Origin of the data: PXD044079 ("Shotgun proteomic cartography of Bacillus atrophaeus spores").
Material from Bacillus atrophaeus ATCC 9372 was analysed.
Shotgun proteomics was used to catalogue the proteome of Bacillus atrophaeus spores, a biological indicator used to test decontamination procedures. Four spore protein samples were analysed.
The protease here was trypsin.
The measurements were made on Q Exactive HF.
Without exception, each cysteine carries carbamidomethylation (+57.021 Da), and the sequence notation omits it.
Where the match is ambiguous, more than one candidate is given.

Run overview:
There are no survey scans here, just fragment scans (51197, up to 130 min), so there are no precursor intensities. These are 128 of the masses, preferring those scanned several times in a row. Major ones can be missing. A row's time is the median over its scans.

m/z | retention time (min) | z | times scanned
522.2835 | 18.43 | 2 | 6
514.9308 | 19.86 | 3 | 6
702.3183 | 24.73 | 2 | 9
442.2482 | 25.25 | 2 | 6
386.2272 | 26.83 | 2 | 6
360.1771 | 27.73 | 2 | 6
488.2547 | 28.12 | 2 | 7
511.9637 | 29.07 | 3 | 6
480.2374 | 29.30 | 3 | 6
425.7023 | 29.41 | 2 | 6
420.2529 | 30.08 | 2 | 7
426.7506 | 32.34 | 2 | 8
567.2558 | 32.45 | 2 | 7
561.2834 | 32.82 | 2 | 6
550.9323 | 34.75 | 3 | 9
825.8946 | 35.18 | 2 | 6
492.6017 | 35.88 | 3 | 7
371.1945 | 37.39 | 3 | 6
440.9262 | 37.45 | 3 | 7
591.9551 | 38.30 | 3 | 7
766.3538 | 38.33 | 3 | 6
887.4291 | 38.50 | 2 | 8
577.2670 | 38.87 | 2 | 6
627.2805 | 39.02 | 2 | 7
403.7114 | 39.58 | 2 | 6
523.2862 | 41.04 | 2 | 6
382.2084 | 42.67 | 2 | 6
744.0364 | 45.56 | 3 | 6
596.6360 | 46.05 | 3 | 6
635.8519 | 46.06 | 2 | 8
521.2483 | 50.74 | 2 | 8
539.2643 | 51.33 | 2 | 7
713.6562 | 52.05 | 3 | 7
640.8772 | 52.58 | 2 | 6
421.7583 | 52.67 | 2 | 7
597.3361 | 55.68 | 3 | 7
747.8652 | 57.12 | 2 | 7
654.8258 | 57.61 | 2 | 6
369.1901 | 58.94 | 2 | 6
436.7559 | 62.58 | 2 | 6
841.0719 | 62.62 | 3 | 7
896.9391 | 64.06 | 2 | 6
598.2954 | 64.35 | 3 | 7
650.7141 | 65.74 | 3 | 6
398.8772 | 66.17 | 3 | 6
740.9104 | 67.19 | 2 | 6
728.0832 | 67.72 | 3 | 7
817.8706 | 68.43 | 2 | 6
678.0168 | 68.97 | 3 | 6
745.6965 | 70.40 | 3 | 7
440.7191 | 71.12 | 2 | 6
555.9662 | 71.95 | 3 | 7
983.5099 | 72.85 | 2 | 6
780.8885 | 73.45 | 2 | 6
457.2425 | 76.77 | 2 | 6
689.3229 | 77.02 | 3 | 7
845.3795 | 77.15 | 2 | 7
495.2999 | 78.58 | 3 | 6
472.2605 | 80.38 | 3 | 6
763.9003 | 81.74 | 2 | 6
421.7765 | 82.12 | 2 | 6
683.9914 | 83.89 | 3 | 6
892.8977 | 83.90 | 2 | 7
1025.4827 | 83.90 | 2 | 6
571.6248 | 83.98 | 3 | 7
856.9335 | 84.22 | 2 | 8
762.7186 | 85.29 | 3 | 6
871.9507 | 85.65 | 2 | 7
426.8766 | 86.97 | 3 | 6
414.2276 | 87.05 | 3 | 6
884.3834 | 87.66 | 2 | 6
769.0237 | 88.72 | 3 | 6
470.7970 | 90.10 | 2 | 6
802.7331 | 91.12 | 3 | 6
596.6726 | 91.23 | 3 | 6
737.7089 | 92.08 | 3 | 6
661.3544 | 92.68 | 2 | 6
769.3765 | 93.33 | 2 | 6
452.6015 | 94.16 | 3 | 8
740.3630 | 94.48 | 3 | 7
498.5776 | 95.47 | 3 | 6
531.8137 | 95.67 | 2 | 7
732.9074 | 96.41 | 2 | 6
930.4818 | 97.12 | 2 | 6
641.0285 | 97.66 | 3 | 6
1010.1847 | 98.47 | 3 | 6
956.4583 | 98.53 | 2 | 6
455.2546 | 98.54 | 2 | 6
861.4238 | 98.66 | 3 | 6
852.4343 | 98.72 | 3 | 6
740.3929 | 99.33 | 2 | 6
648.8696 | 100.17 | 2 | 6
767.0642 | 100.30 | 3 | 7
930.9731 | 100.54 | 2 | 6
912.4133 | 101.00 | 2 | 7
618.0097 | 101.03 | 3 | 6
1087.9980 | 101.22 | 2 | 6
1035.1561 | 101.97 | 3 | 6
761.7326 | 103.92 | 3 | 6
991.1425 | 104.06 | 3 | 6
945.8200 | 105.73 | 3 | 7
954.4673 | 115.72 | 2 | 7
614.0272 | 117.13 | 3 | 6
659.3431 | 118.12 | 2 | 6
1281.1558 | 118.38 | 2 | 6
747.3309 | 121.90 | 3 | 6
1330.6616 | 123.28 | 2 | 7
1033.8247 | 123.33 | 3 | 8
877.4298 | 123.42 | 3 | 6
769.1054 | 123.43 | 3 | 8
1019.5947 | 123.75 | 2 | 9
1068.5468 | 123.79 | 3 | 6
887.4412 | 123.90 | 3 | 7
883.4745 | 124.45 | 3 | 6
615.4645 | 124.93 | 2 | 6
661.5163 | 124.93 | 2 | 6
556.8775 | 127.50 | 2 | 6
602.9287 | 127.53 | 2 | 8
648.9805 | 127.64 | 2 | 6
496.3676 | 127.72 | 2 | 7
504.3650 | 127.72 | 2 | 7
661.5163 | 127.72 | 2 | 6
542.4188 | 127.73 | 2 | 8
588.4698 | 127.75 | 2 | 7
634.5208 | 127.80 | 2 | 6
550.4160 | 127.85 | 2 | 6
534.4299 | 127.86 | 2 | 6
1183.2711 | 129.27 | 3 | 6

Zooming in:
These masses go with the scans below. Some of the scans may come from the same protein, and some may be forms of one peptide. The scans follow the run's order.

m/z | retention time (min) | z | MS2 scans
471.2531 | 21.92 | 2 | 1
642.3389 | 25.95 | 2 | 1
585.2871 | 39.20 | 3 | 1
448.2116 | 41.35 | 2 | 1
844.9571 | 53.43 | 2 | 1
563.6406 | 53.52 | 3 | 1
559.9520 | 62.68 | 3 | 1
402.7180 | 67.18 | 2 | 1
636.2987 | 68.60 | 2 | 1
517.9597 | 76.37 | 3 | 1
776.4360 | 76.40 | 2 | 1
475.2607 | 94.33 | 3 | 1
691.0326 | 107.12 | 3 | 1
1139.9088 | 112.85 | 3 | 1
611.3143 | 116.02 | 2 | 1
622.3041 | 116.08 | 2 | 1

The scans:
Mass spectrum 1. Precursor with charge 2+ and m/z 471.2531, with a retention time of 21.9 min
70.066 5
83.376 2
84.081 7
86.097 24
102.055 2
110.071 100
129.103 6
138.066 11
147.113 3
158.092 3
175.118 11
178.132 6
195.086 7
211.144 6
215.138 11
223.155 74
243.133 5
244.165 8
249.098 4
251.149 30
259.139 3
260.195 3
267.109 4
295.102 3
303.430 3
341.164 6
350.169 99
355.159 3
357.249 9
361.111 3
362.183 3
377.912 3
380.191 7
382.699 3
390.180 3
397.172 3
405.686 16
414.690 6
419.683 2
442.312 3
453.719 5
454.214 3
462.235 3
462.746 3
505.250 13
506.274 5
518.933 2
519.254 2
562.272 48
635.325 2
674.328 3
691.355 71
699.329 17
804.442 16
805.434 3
Top hit: HIGQVMTR [firm]
Explained peaks:
86.10 → L/I immonium
110.07 → H immonium
158.09 → y1-NH3
175.12 → y1
223.16 → a2
251.15 → b2
259.14 → y2-NH3
390.18 → y3-NH3
506.27 → y4
674.33 → y6-NH3
691.36 → y6
804.44 → y7
Probable co-eluting peptide: LEHGGWSR [z=2] - b2 243.13, b3 380.19, y4 505.25, y5 562.27, y6 699.33

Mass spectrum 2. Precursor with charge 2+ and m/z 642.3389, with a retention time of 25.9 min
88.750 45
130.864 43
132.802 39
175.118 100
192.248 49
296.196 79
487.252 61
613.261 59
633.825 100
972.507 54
Top hit: REETIELTHR [tentative]
Explained peaks:
175.12 → y1
633.83 → parent-NH3++
972.51 → b8

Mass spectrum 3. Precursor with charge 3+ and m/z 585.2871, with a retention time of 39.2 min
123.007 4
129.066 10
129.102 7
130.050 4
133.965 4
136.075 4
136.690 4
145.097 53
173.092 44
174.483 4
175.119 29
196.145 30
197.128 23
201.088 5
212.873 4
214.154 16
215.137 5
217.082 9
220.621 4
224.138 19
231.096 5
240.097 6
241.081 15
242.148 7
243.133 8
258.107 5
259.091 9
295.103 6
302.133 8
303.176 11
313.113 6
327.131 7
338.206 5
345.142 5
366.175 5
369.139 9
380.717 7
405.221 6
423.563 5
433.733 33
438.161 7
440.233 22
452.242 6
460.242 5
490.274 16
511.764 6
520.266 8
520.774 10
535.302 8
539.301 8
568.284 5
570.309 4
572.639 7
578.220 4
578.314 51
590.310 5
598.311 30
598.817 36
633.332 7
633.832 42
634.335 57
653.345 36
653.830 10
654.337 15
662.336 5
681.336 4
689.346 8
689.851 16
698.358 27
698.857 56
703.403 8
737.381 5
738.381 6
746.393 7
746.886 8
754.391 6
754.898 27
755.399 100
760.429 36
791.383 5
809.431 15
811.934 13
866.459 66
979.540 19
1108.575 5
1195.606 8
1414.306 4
Top hit: TAEEQSEIGGVNVHQR [firm]
Explained peaks:
145.10 → a2
173.09 → b2
175.12 → y1
220.62 → y3++
302.13 → b3
303.18 → y2
327.13 → int. EQS-H2O
345.14 → int. EQS
405.22 → y7++
433.73 → y8++
440.23 → y3
490.27 → y9++
539.30 → y4
598.31 → y11++
598.82 → y11++ 13C
653.35 → y5
653.83 → y12-NH3++
654.34 → y12-NH3++ 13C
662.34 → y12++
791.38 → y14++
809.43 → y7
866.46 → y8
979.54 → y9
1108.58 → y10
1195.61 → y11

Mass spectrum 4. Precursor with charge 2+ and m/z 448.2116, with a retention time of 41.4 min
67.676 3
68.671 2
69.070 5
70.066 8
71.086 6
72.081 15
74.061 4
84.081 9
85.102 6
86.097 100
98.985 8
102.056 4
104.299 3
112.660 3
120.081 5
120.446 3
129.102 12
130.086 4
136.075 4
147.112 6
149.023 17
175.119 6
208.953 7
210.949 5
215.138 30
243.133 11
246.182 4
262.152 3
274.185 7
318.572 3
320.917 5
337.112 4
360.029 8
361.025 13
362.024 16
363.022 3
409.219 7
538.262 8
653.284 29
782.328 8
Top hit: IEDEFSR [firm]
Explained peaks:
86.10 → L/I immonium
102.06 → E immonium
120.08 → F immonium
175.12 → y1
215.14 → a2
243.13 → b2
262.15 → y2
409.22 → y3
538.26 → y4
653.28 → y5
782.33 → y6

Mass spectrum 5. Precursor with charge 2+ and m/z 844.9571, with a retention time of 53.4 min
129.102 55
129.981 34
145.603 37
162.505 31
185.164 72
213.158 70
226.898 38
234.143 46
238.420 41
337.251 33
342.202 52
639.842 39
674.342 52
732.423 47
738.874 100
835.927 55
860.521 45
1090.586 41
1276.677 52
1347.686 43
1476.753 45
Top hit: LVEAGETEKGLNTLSK [good]
Explained peaks:
129.10 → y1-H2O
185.16 → a2
213.16 → b2
234.14 → y2
342.20 → b3
732.42 → y7
738.87 → y14++
860.52 → y8
1276.68 → y12
1347.69 → y13
1476.75 → y14

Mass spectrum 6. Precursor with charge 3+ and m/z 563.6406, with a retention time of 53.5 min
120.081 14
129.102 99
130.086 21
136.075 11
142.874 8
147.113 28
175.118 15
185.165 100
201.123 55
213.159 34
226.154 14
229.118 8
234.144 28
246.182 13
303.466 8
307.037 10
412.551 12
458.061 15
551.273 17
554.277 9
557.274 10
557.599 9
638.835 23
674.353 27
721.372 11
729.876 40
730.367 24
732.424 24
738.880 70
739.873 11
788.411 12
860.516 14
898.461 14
The same neutral mass as scan 5, at another charge and at about the same time. Recurring here: that scan's b2, y2, y7, y8 and y14++.
Top hit: LVEAGETEKGLNTLSK [firm]
Explained peaks:
129.10 → y1-H2O
130.09 → y1-NH3
147.11 → y1
185.17 → a2
201.12 → int. LS
213.16 → b2
229.12 → int. VE
234.14 → y2
638.84 → y12++
674.35 → y13++
729.88 → y14-H2O++
730.37 → y14-NH3++
732.42 → y7
738.88 → y14++
788.41 → y15++
860.52 → y8

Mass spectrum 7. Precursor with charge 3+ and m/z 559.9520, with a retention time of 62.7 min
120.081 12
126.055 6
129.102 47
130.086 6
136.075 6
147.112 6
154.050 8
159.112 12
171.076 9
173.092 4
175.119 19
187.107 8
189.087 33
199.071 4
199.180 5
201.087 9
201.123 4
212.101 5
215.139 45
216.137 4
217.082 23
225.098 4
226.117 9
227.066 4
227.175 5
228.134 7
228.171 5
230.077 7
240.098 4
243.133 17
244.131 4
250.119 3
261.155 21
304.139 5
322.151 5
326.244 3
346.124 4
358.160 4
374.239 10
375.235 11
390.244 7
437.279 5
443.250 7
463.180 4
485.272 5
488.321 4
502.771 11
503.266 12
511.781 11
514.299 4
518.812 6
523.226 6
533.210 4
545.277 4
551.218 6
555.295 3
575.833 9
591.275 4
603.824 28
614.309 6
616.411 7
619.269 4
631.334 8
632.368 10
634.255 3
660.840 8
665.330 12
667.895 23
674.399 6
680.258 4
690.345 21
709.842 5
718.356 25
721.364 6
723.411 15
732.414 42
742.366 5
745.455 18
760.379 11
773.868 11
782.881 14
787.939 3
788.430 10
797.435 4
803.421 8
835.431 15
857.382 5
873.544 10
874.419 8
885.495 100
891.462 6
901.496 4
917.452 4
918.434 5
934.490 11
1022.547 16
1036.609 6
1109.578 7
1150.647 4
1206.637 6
Top hit: IEDNPSHPNWIVTR [firm]
Explained peaks:
175.12 → y1
215.14 → a2
243.13 → b2
304.14 → int. PSH-H2O
322.15 → int. PSH
358.16 → b3
375.24 → y3
443.25 → y7++
488.32 → y4
502.77 → y8-H2O++
503.27 → y8-NH3++
511.78 → y8++
555.30 → y9++
603.82 → y10++
660.84 → y11++
674.40 → y5
709.84 → y12-NH3++
718.36 → y12++
773.87 → y13-H2O++
782.88 → y13++
885.50 → y7
1022.55 → y8
1109.58 → y9
1206.64 → y10
Probable co-eluting peptide: SEEALNYKEILSKR [z=3] - b2 217.08, b3 346.12, y3 390.24, y5 616.41, y6 745.46, y8 1036.61

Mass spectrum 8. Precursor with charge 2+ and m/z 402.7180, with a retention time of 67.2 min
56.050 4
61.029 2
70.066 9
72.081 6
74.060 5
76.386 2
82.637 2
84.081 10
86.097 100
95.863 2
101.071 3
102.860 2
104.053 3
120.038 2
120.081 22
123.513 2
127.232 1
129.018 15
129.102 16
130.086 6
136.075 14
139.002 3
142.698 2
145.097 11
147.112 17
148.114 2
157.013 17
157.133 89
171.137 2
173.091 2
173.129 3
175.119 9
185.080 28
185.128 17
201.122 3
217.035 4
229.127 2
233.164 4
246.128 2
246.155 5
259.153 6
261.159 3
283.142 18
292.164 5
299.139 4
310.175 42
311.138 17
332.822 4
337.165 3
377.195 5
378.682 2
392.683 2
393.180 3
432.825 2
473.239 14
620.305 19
Top hit: not identified

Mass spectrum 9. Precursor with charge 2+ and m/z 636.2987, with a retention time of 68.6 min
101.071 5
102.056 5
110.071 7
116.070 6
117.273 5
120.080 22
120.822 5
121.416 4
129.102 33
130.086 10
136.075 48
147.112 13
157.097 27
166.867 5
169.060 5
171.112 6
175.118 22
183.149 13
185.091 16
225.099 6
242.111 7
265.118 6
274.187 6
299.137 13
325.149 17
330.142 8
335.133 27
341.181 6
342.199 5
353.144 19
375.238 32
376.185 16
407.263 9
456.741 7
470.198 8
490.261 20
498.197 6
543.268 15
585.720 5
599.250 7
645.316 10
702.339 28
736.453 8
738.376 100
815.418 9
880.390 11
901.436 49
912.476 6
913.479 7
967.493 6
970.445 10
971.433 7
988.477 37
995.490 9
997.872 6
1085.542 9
Top hit: EGPSYTFDTVR [firm]
Explained peaks:
102.06 → a1
120.08 → F immonium
136.08 → Y immonium
157.10 → int. PS-CO
169.06 → b2-H2O
175.12 → y1
185.09 → int. PS
242.11 → int. GPS
265.12 → int. YT
274.19 → y2
353.14 → b4-H2O
375.24 → y3
490.26 → y4
543.27 → y9++
738.38 → y6
901.44 → y7
970.45 → y8-H2O
971.43 → y8-NH3
988.48 → y8
1085.54 → y9

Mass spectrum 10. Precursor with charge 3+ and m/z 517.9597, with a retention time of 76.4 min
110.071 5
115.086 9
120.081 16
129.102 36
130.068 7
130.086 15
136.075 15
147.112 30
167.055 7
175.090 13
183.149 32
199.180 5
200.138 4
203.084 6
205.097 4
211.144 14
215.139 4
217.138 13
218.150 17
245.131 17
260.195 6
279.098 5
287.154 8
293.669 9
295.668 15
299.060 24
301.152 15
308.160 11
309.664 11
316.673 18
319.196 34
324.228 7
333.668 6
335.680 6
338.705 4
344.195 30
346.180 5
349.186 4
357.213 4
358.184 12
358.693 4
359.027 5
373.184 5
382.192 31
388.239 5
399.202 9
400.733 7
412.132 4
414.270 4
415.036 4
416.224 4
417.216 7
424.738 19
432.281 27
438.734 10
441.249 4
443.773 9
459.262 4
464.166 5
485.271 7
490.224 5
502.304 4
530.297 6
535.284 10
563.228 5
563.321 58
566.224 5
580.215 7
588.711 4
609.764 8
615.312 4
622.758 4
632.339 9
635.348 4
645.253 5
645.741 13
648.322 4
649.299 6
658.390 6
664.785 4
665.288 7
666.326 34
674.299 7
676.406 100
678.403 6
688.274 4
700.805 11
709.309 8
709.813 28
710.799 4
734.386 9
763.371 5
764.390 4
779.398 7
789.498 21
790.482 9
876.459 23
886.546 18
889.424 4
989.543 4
Top hit: KKYDMPIIMLTAK [firm]
Explained peaks:
129.10 → b2++
130.09 → y1-NH3
136.08 → Y immonium
147.11 → y1
183.15 → int. PI-CO
200.14 → y2-H2O
211.14 → int. PI
215.14 → int. LT
217.14 → int. IM-CO
218.15 → y2
245.13 → int. IM
279.10 → int. YD
319.20 → y3
324.23 → int. PII
333.67 → b5++
338.71 → y6++
346.18 → int. MLT
373.18 → b6-H2O++
382.19 → b6++
414.27 → y4-H2O
417.22 → int. MLTA
432.28 → y4
438.73 → b7++
443.77 → y8++
459.26 → int. IMLT
535.28 → b4
563.32 → y5
648.32 → b5-H2O
649.30 → b5-NH3
658.39 → y6-H2O
666.33 → b5
676.41 → y6
763.37 → b6
789.50 → y7
876.46 → b7
886.55 → y8
989.54 → b8

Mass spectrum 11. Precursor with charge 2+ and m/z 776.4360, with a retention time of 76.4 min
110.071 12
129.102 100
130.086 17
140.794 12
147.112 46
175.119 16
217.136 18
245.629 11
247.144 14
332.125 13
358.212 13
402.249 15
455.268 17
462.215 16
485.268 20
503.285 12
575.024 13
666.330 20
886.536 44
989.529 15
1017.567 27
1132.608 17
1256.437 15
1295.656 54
The same neutral mass as scan 10, at another charge and at about the same time. The peaks in common include scan 10's b5, b8, y1 and y8.
Top hit: KKYDMPIIMLTAK [firm]
Explained peaks:
129.10 → y1-H2O
130.09 → y1-NH3
147.11 → y1
358.21 → int. IIM
402.25 → b3-H2O
455.27 → int. MPII
666.33 → b5
886.54 → y8
989.53 → b8
1017.57 → y9
1132.61 → y10
1295.66 → y11

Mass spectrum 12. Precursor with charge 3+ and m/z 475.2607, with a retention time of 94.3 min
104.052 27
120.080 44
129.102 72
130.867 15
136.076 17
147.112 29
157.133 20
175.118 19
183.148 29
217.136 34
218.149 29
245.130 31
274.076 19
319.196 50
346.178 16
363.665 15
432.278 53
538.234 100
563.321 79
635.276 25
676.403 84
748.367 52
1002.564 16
Relative to scan 10, this peptide measures about 128.10 Da lighter. Shared peaks include scan 10's y1, y2, y3, y4, y5 and y6. Shifted by that mass: that scan's b5 to 538.23 (b4 here), b7 to 748.37 (b6 here).
Top hit: KYDMPIIMLTAK [firm]
Explained peaks:
104.05 → M immonium
129.10 → y1-H2O
136.08 → Y immonium
147.11 → y1
217.14 → int. IM-CO
218.15 → y2
245.13 → int. IM
319.20 → y3
346.18 → int. MLT
432.28 → y4
538.23 → b4
563.32 → y5
676.40 → y6
748.37 → b6

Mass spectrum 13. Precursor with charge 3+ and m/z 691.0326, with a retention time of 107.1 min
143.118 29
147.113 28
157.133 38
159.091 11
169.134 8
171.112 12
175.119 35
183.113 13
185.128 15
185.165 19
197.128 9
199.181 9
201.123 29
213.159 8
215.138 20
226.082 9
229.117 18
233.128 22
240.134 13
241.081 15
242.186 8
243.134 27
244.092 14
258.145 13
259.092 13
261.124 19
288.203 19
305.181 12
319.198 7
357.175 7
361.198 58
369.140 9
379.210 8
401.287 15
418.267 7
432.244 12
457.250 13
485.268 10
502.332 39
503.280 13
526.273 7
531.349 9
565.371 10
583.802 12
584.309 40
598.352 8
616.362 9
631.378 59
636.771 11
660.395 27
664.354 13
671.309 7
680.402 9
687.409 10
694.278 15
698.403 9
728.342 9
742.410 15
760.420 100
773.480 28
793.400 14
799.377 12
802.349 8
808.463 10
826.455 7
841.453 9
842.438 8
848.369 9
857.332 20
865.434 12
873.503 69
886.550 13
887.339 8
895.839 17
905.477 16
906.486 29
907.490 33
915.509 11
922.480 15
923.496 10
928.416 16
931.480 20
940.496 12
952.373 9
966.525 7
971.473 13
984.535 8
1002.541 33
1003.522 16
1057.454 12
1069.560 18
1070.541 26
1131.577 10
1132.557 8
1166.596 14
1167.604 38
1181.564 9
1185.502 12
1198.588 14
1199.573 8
Top hit: EVLKLDGANEELEETILR [firm]
Explained peaks:
175.12 → y1
201.12 → a2
229.12 → b2
244.09 → int. DGA
288.20 → y2
357.18 → int. LDGA
401.29 → y3
502.33 → y4
526.27 → b10-H2O++
565.37 → b5-H2O
631.38 → y5
680.40 → b6-H2O
698.40 → b6
742.41 → y6-H2O
760.42 → y6
808.46 → b8-H2O
826.46 → b8
873.50 → y7
923.50 → b9-NH3
940.50 → b9
984.54 → y8-H2O
1002.54 → y8
1069.56 → b10
1131.58 → y9
1181.56 → b11-NH3
1198.59 → b11

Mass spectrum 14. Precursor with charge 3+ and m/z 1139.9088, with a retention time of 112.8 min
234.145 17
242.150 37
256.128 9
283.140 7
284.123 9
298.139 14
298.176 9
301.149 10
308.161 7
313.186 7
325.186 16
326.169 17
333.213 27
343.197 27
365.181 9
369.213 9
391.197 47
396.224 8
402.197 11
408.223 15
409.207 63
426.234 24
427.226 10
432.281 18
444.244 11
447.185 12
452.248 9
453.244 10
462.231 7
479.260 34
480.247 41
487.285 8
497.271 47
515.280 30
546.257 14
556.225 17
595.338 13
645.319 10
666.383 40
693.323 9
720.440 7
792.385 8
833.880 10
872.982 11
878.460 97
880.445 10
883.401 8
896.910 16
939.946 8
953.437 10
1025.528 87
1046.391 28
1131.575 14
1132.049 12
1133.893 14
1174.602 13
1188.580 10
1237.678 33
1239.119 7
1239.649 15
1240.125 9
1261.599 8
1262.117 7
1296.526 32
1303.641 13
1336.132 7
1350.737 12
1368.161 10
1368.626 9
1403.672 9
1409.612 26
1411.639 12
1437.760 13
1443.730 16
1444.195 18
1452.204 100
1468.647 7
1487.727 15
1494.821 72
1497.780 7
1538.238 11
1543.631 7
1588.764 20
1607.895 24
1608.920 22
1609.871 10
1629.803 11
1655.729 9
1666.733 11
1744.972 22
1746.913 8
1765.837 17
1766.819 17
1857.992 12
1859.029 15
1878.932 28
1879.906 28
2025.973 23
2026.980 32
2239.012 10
Top hit: QLTTAPAEEESSSNDIHIGSLVIFPDAYVVSK [firm]
Explained peaks:
234.15 → y2
242.15 → b2
284.12 → int. PDA
298.14 → int. PAE
298.18 → y5++
325.19 → b3-H2O
326.17 → b3-NH3
333.21 → y3
343.20 → b3
426.23 → b4-H2O
427.23 → b4-NH3
432.28 → y4
444.24 → b4
447.19 → int. PDAY
479.26 → int. DIHI
487.29 → a5
497.27 → b5-H2O
515.28 → b5
546.26 → int. PDAYV
556.23 → int. PAEEE
595.34 → y5
645.32 → int. PDAYVV
666.38 → y6
872.98 → y16++
878.46 → y8
896.91 → b17-H2O++
953.44 → b18-H2O++
1025.53 → y9
1132.05 → b22-NH3++
1133.89 → parent-H2O+++
1174.60 → y22++
1188.58 → b23-NH3++
1237.68 → y11
1239.12 → y23++
1261.60 → b24-H2O++
1262.12 → b24-NH3++
1303.64 → y24++
1368.16 → y25++
1403.67 → y26++
1443.73 → y27-NH3++
1452.20 → y27++
1487.73 → y28++
1494.82 → y14
1538.24 → y29++
1543.63 → b15-NH3
1588.76 → y30++
1607.90 → y15
1655.73 → b16-H2O
1744.97 → y16

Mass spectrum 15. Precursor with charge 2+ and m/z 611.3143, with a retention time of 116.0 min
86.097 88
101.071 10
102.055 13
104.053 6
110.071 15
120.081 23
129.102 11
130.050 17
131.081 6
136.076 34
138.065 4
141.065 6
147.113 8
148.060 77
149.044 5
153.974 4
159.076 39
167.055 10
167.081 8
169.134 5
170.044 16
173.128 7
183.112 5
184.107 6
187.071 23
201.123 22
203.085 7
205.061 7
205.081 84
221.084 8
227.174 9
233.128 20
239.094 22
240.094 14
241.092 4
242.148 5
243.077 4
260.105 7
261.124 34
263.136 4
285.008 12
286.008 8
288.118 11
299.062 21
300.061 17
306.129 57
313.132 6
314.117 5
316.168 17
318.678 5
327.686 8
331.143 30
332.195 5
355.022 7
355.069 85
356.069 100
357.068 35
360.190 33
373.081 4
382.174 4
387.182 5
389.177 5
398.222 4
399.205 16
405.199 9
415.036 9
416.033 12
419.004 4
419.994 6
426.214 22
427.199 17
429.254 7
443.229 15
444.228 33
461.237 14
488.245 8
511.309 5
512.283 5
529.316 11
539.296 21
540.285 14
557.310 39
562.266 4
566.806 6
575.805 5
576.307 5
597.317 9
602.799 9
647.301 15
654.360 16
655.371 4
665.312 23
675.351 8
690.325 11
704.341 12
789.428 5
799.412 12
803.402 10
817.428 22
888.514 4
Top hit: QMALLPYVTGE [firm]
Explained peaks:
86.10 → L/I immonium
101.07 → a1
102.06 → E immonium
104.05 → M immonium
130.05 → y1-H2O
131.08 → int. TG-CO
136.08 → Y immonium
141.07 → int. TG-H2O
148.06 → y1
159.08 → int. TG
173.13 → int. VT-CO
183.11 → int. VT-H2O
187.07 → y2-H2O
201.12 → int. VT
203.09 → int. MA
205.08 → y2
227.17 → int. LL
233.13 → int. PY-CO
243.08 → b2-NH3
260.11 → b2
261.12 → int. PY
263.14 → int. YV
288.12 → y3-H2O
306.13 → y3
313.13 → b3-H2O
314.12 → b3-NH3
316.17 → int. MAL
331.14 → b3
360.19 → int. PYV
387.18 → y4-H2O
405.20 → y4
426.21 → b4-H2O
427.20 → b4-NH3
429.25 → int. MALL
444.23 → b4
461.24 → int. PYVT
529.32 → a5
539.30 → b5-H2O
540.29 → b5-NH3
557.31 → b5
602.80 → parent-NH3++
647.30 → y6-H2O
654.36 → b6
665.31 → y6
789.43 → a7
799.41 → b7-H2O
817.43 → b7

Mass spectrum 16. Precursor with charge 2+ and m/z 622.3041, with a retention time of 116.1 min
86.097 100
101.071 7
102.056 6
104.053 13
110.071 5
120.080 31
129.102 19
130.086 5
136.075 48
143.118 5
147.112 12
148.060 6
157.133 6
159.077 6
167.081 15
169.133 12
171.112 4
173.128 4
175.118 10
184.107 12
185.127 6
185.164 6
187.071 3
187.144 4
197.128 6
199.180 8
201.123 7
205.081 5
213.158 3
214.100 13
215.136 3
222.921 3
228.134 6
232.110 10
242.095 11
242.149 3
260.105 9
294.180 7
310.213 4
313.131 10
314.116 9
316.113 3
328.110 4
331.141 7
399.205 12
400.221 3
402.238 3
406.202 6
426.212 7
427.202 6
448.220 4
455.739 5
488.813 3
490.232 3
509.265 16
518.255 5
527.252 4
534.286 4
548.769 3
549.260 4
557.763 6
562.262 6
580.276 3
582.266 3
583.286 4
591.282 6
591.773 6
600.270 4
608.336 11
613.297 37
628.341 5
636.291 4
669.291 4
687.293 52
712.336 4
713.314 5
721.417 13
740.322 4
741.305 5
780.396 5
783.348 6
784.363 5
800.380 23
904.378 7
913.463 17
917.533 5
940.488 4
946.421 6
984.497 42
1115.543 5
Top hit: none found

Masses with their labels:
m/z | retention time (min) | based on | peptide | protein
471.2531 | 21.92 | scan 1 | HIGQVMTR | Transcriptional regulatory protein WalR (A0ABN3ZGA9)
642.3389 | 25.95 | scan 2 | REETIELTHR (uncertain) | Transcriptional regulatory protein WalR (A0ABN3ZGA9), if the peptide is right
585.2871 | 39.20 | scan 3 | TAEEQSEIGGVNVHQR | Tetratricopeptide repeat protein (A0ABM5LXW7)
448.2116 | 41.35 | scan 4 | IEDEFSR | Tetratricopeptide repeat protein (A0ABM5LXW7)
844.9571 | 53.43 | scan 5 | LVEAGETEKGLNTLSK | Tetratricopeptide repeat protein (A0ABM5LXW7)
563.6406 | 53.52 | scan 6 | LVEAGETEKGLNTLSK | Tetratricopeptide repeat protein (A0ABM5LXW7)
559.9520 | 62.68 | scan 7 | IEDNPSHPNWIVTR | Transcriptional regulatory protein WalR (A0ABN3ZGA9)
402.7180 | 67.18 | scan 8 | not assigned | -
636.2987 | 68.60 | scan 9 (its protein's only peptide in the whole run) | EGPSYTFDTVR | nadD (rests on one peptide)
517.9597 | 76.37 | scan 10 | KKYDMPIIMLTAK | Transcriptional regulatory protein WalR (A0ABN3ZGA9)
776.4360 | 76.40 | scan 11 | KKYDMPIIMLTAK | Transcriptional regulatory protein WalR (A0ABN3ZGA9)
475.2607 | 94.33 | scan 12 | KYDMPIIMLTAK | Transcriptional regulatory protein WalR (A0ABN3ZGA9)
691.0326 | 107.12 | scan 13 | EVLKLDGANEELEETILR | Tetratricopeptide repeat protein (A0ABM5LXW7)
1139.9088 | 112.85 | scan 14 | QLTTAPAEEESSSNDIHIGSLVIFPDAYVVSK | Transcriptional regulatory protein WalR (A0ABN3ZGA9)
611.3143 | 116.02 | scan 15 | QMALLPYVTGE | rpsR
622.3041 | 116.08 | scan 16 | not assigned | -

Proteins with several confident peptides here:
- Scans 1, 7, 10, 11, 12 and 14: 5 peptides of Transcriptional regulatory protein WalR (BATR1942_18295, A0ABN3ZGA9). These scans cover residues 71-83, 121-152, 173-180 and 210-223 of its 236 residues. Scan 2 may belong here too.
- Scans 3, 4, 5, 6 and 13: 4 peptides of Tetratricopeptide repeat protein (BATR1942_09165, A0ABM5LXW7). These scans cover residues 11-26, 161-176 and 399-423 of its 423 residues.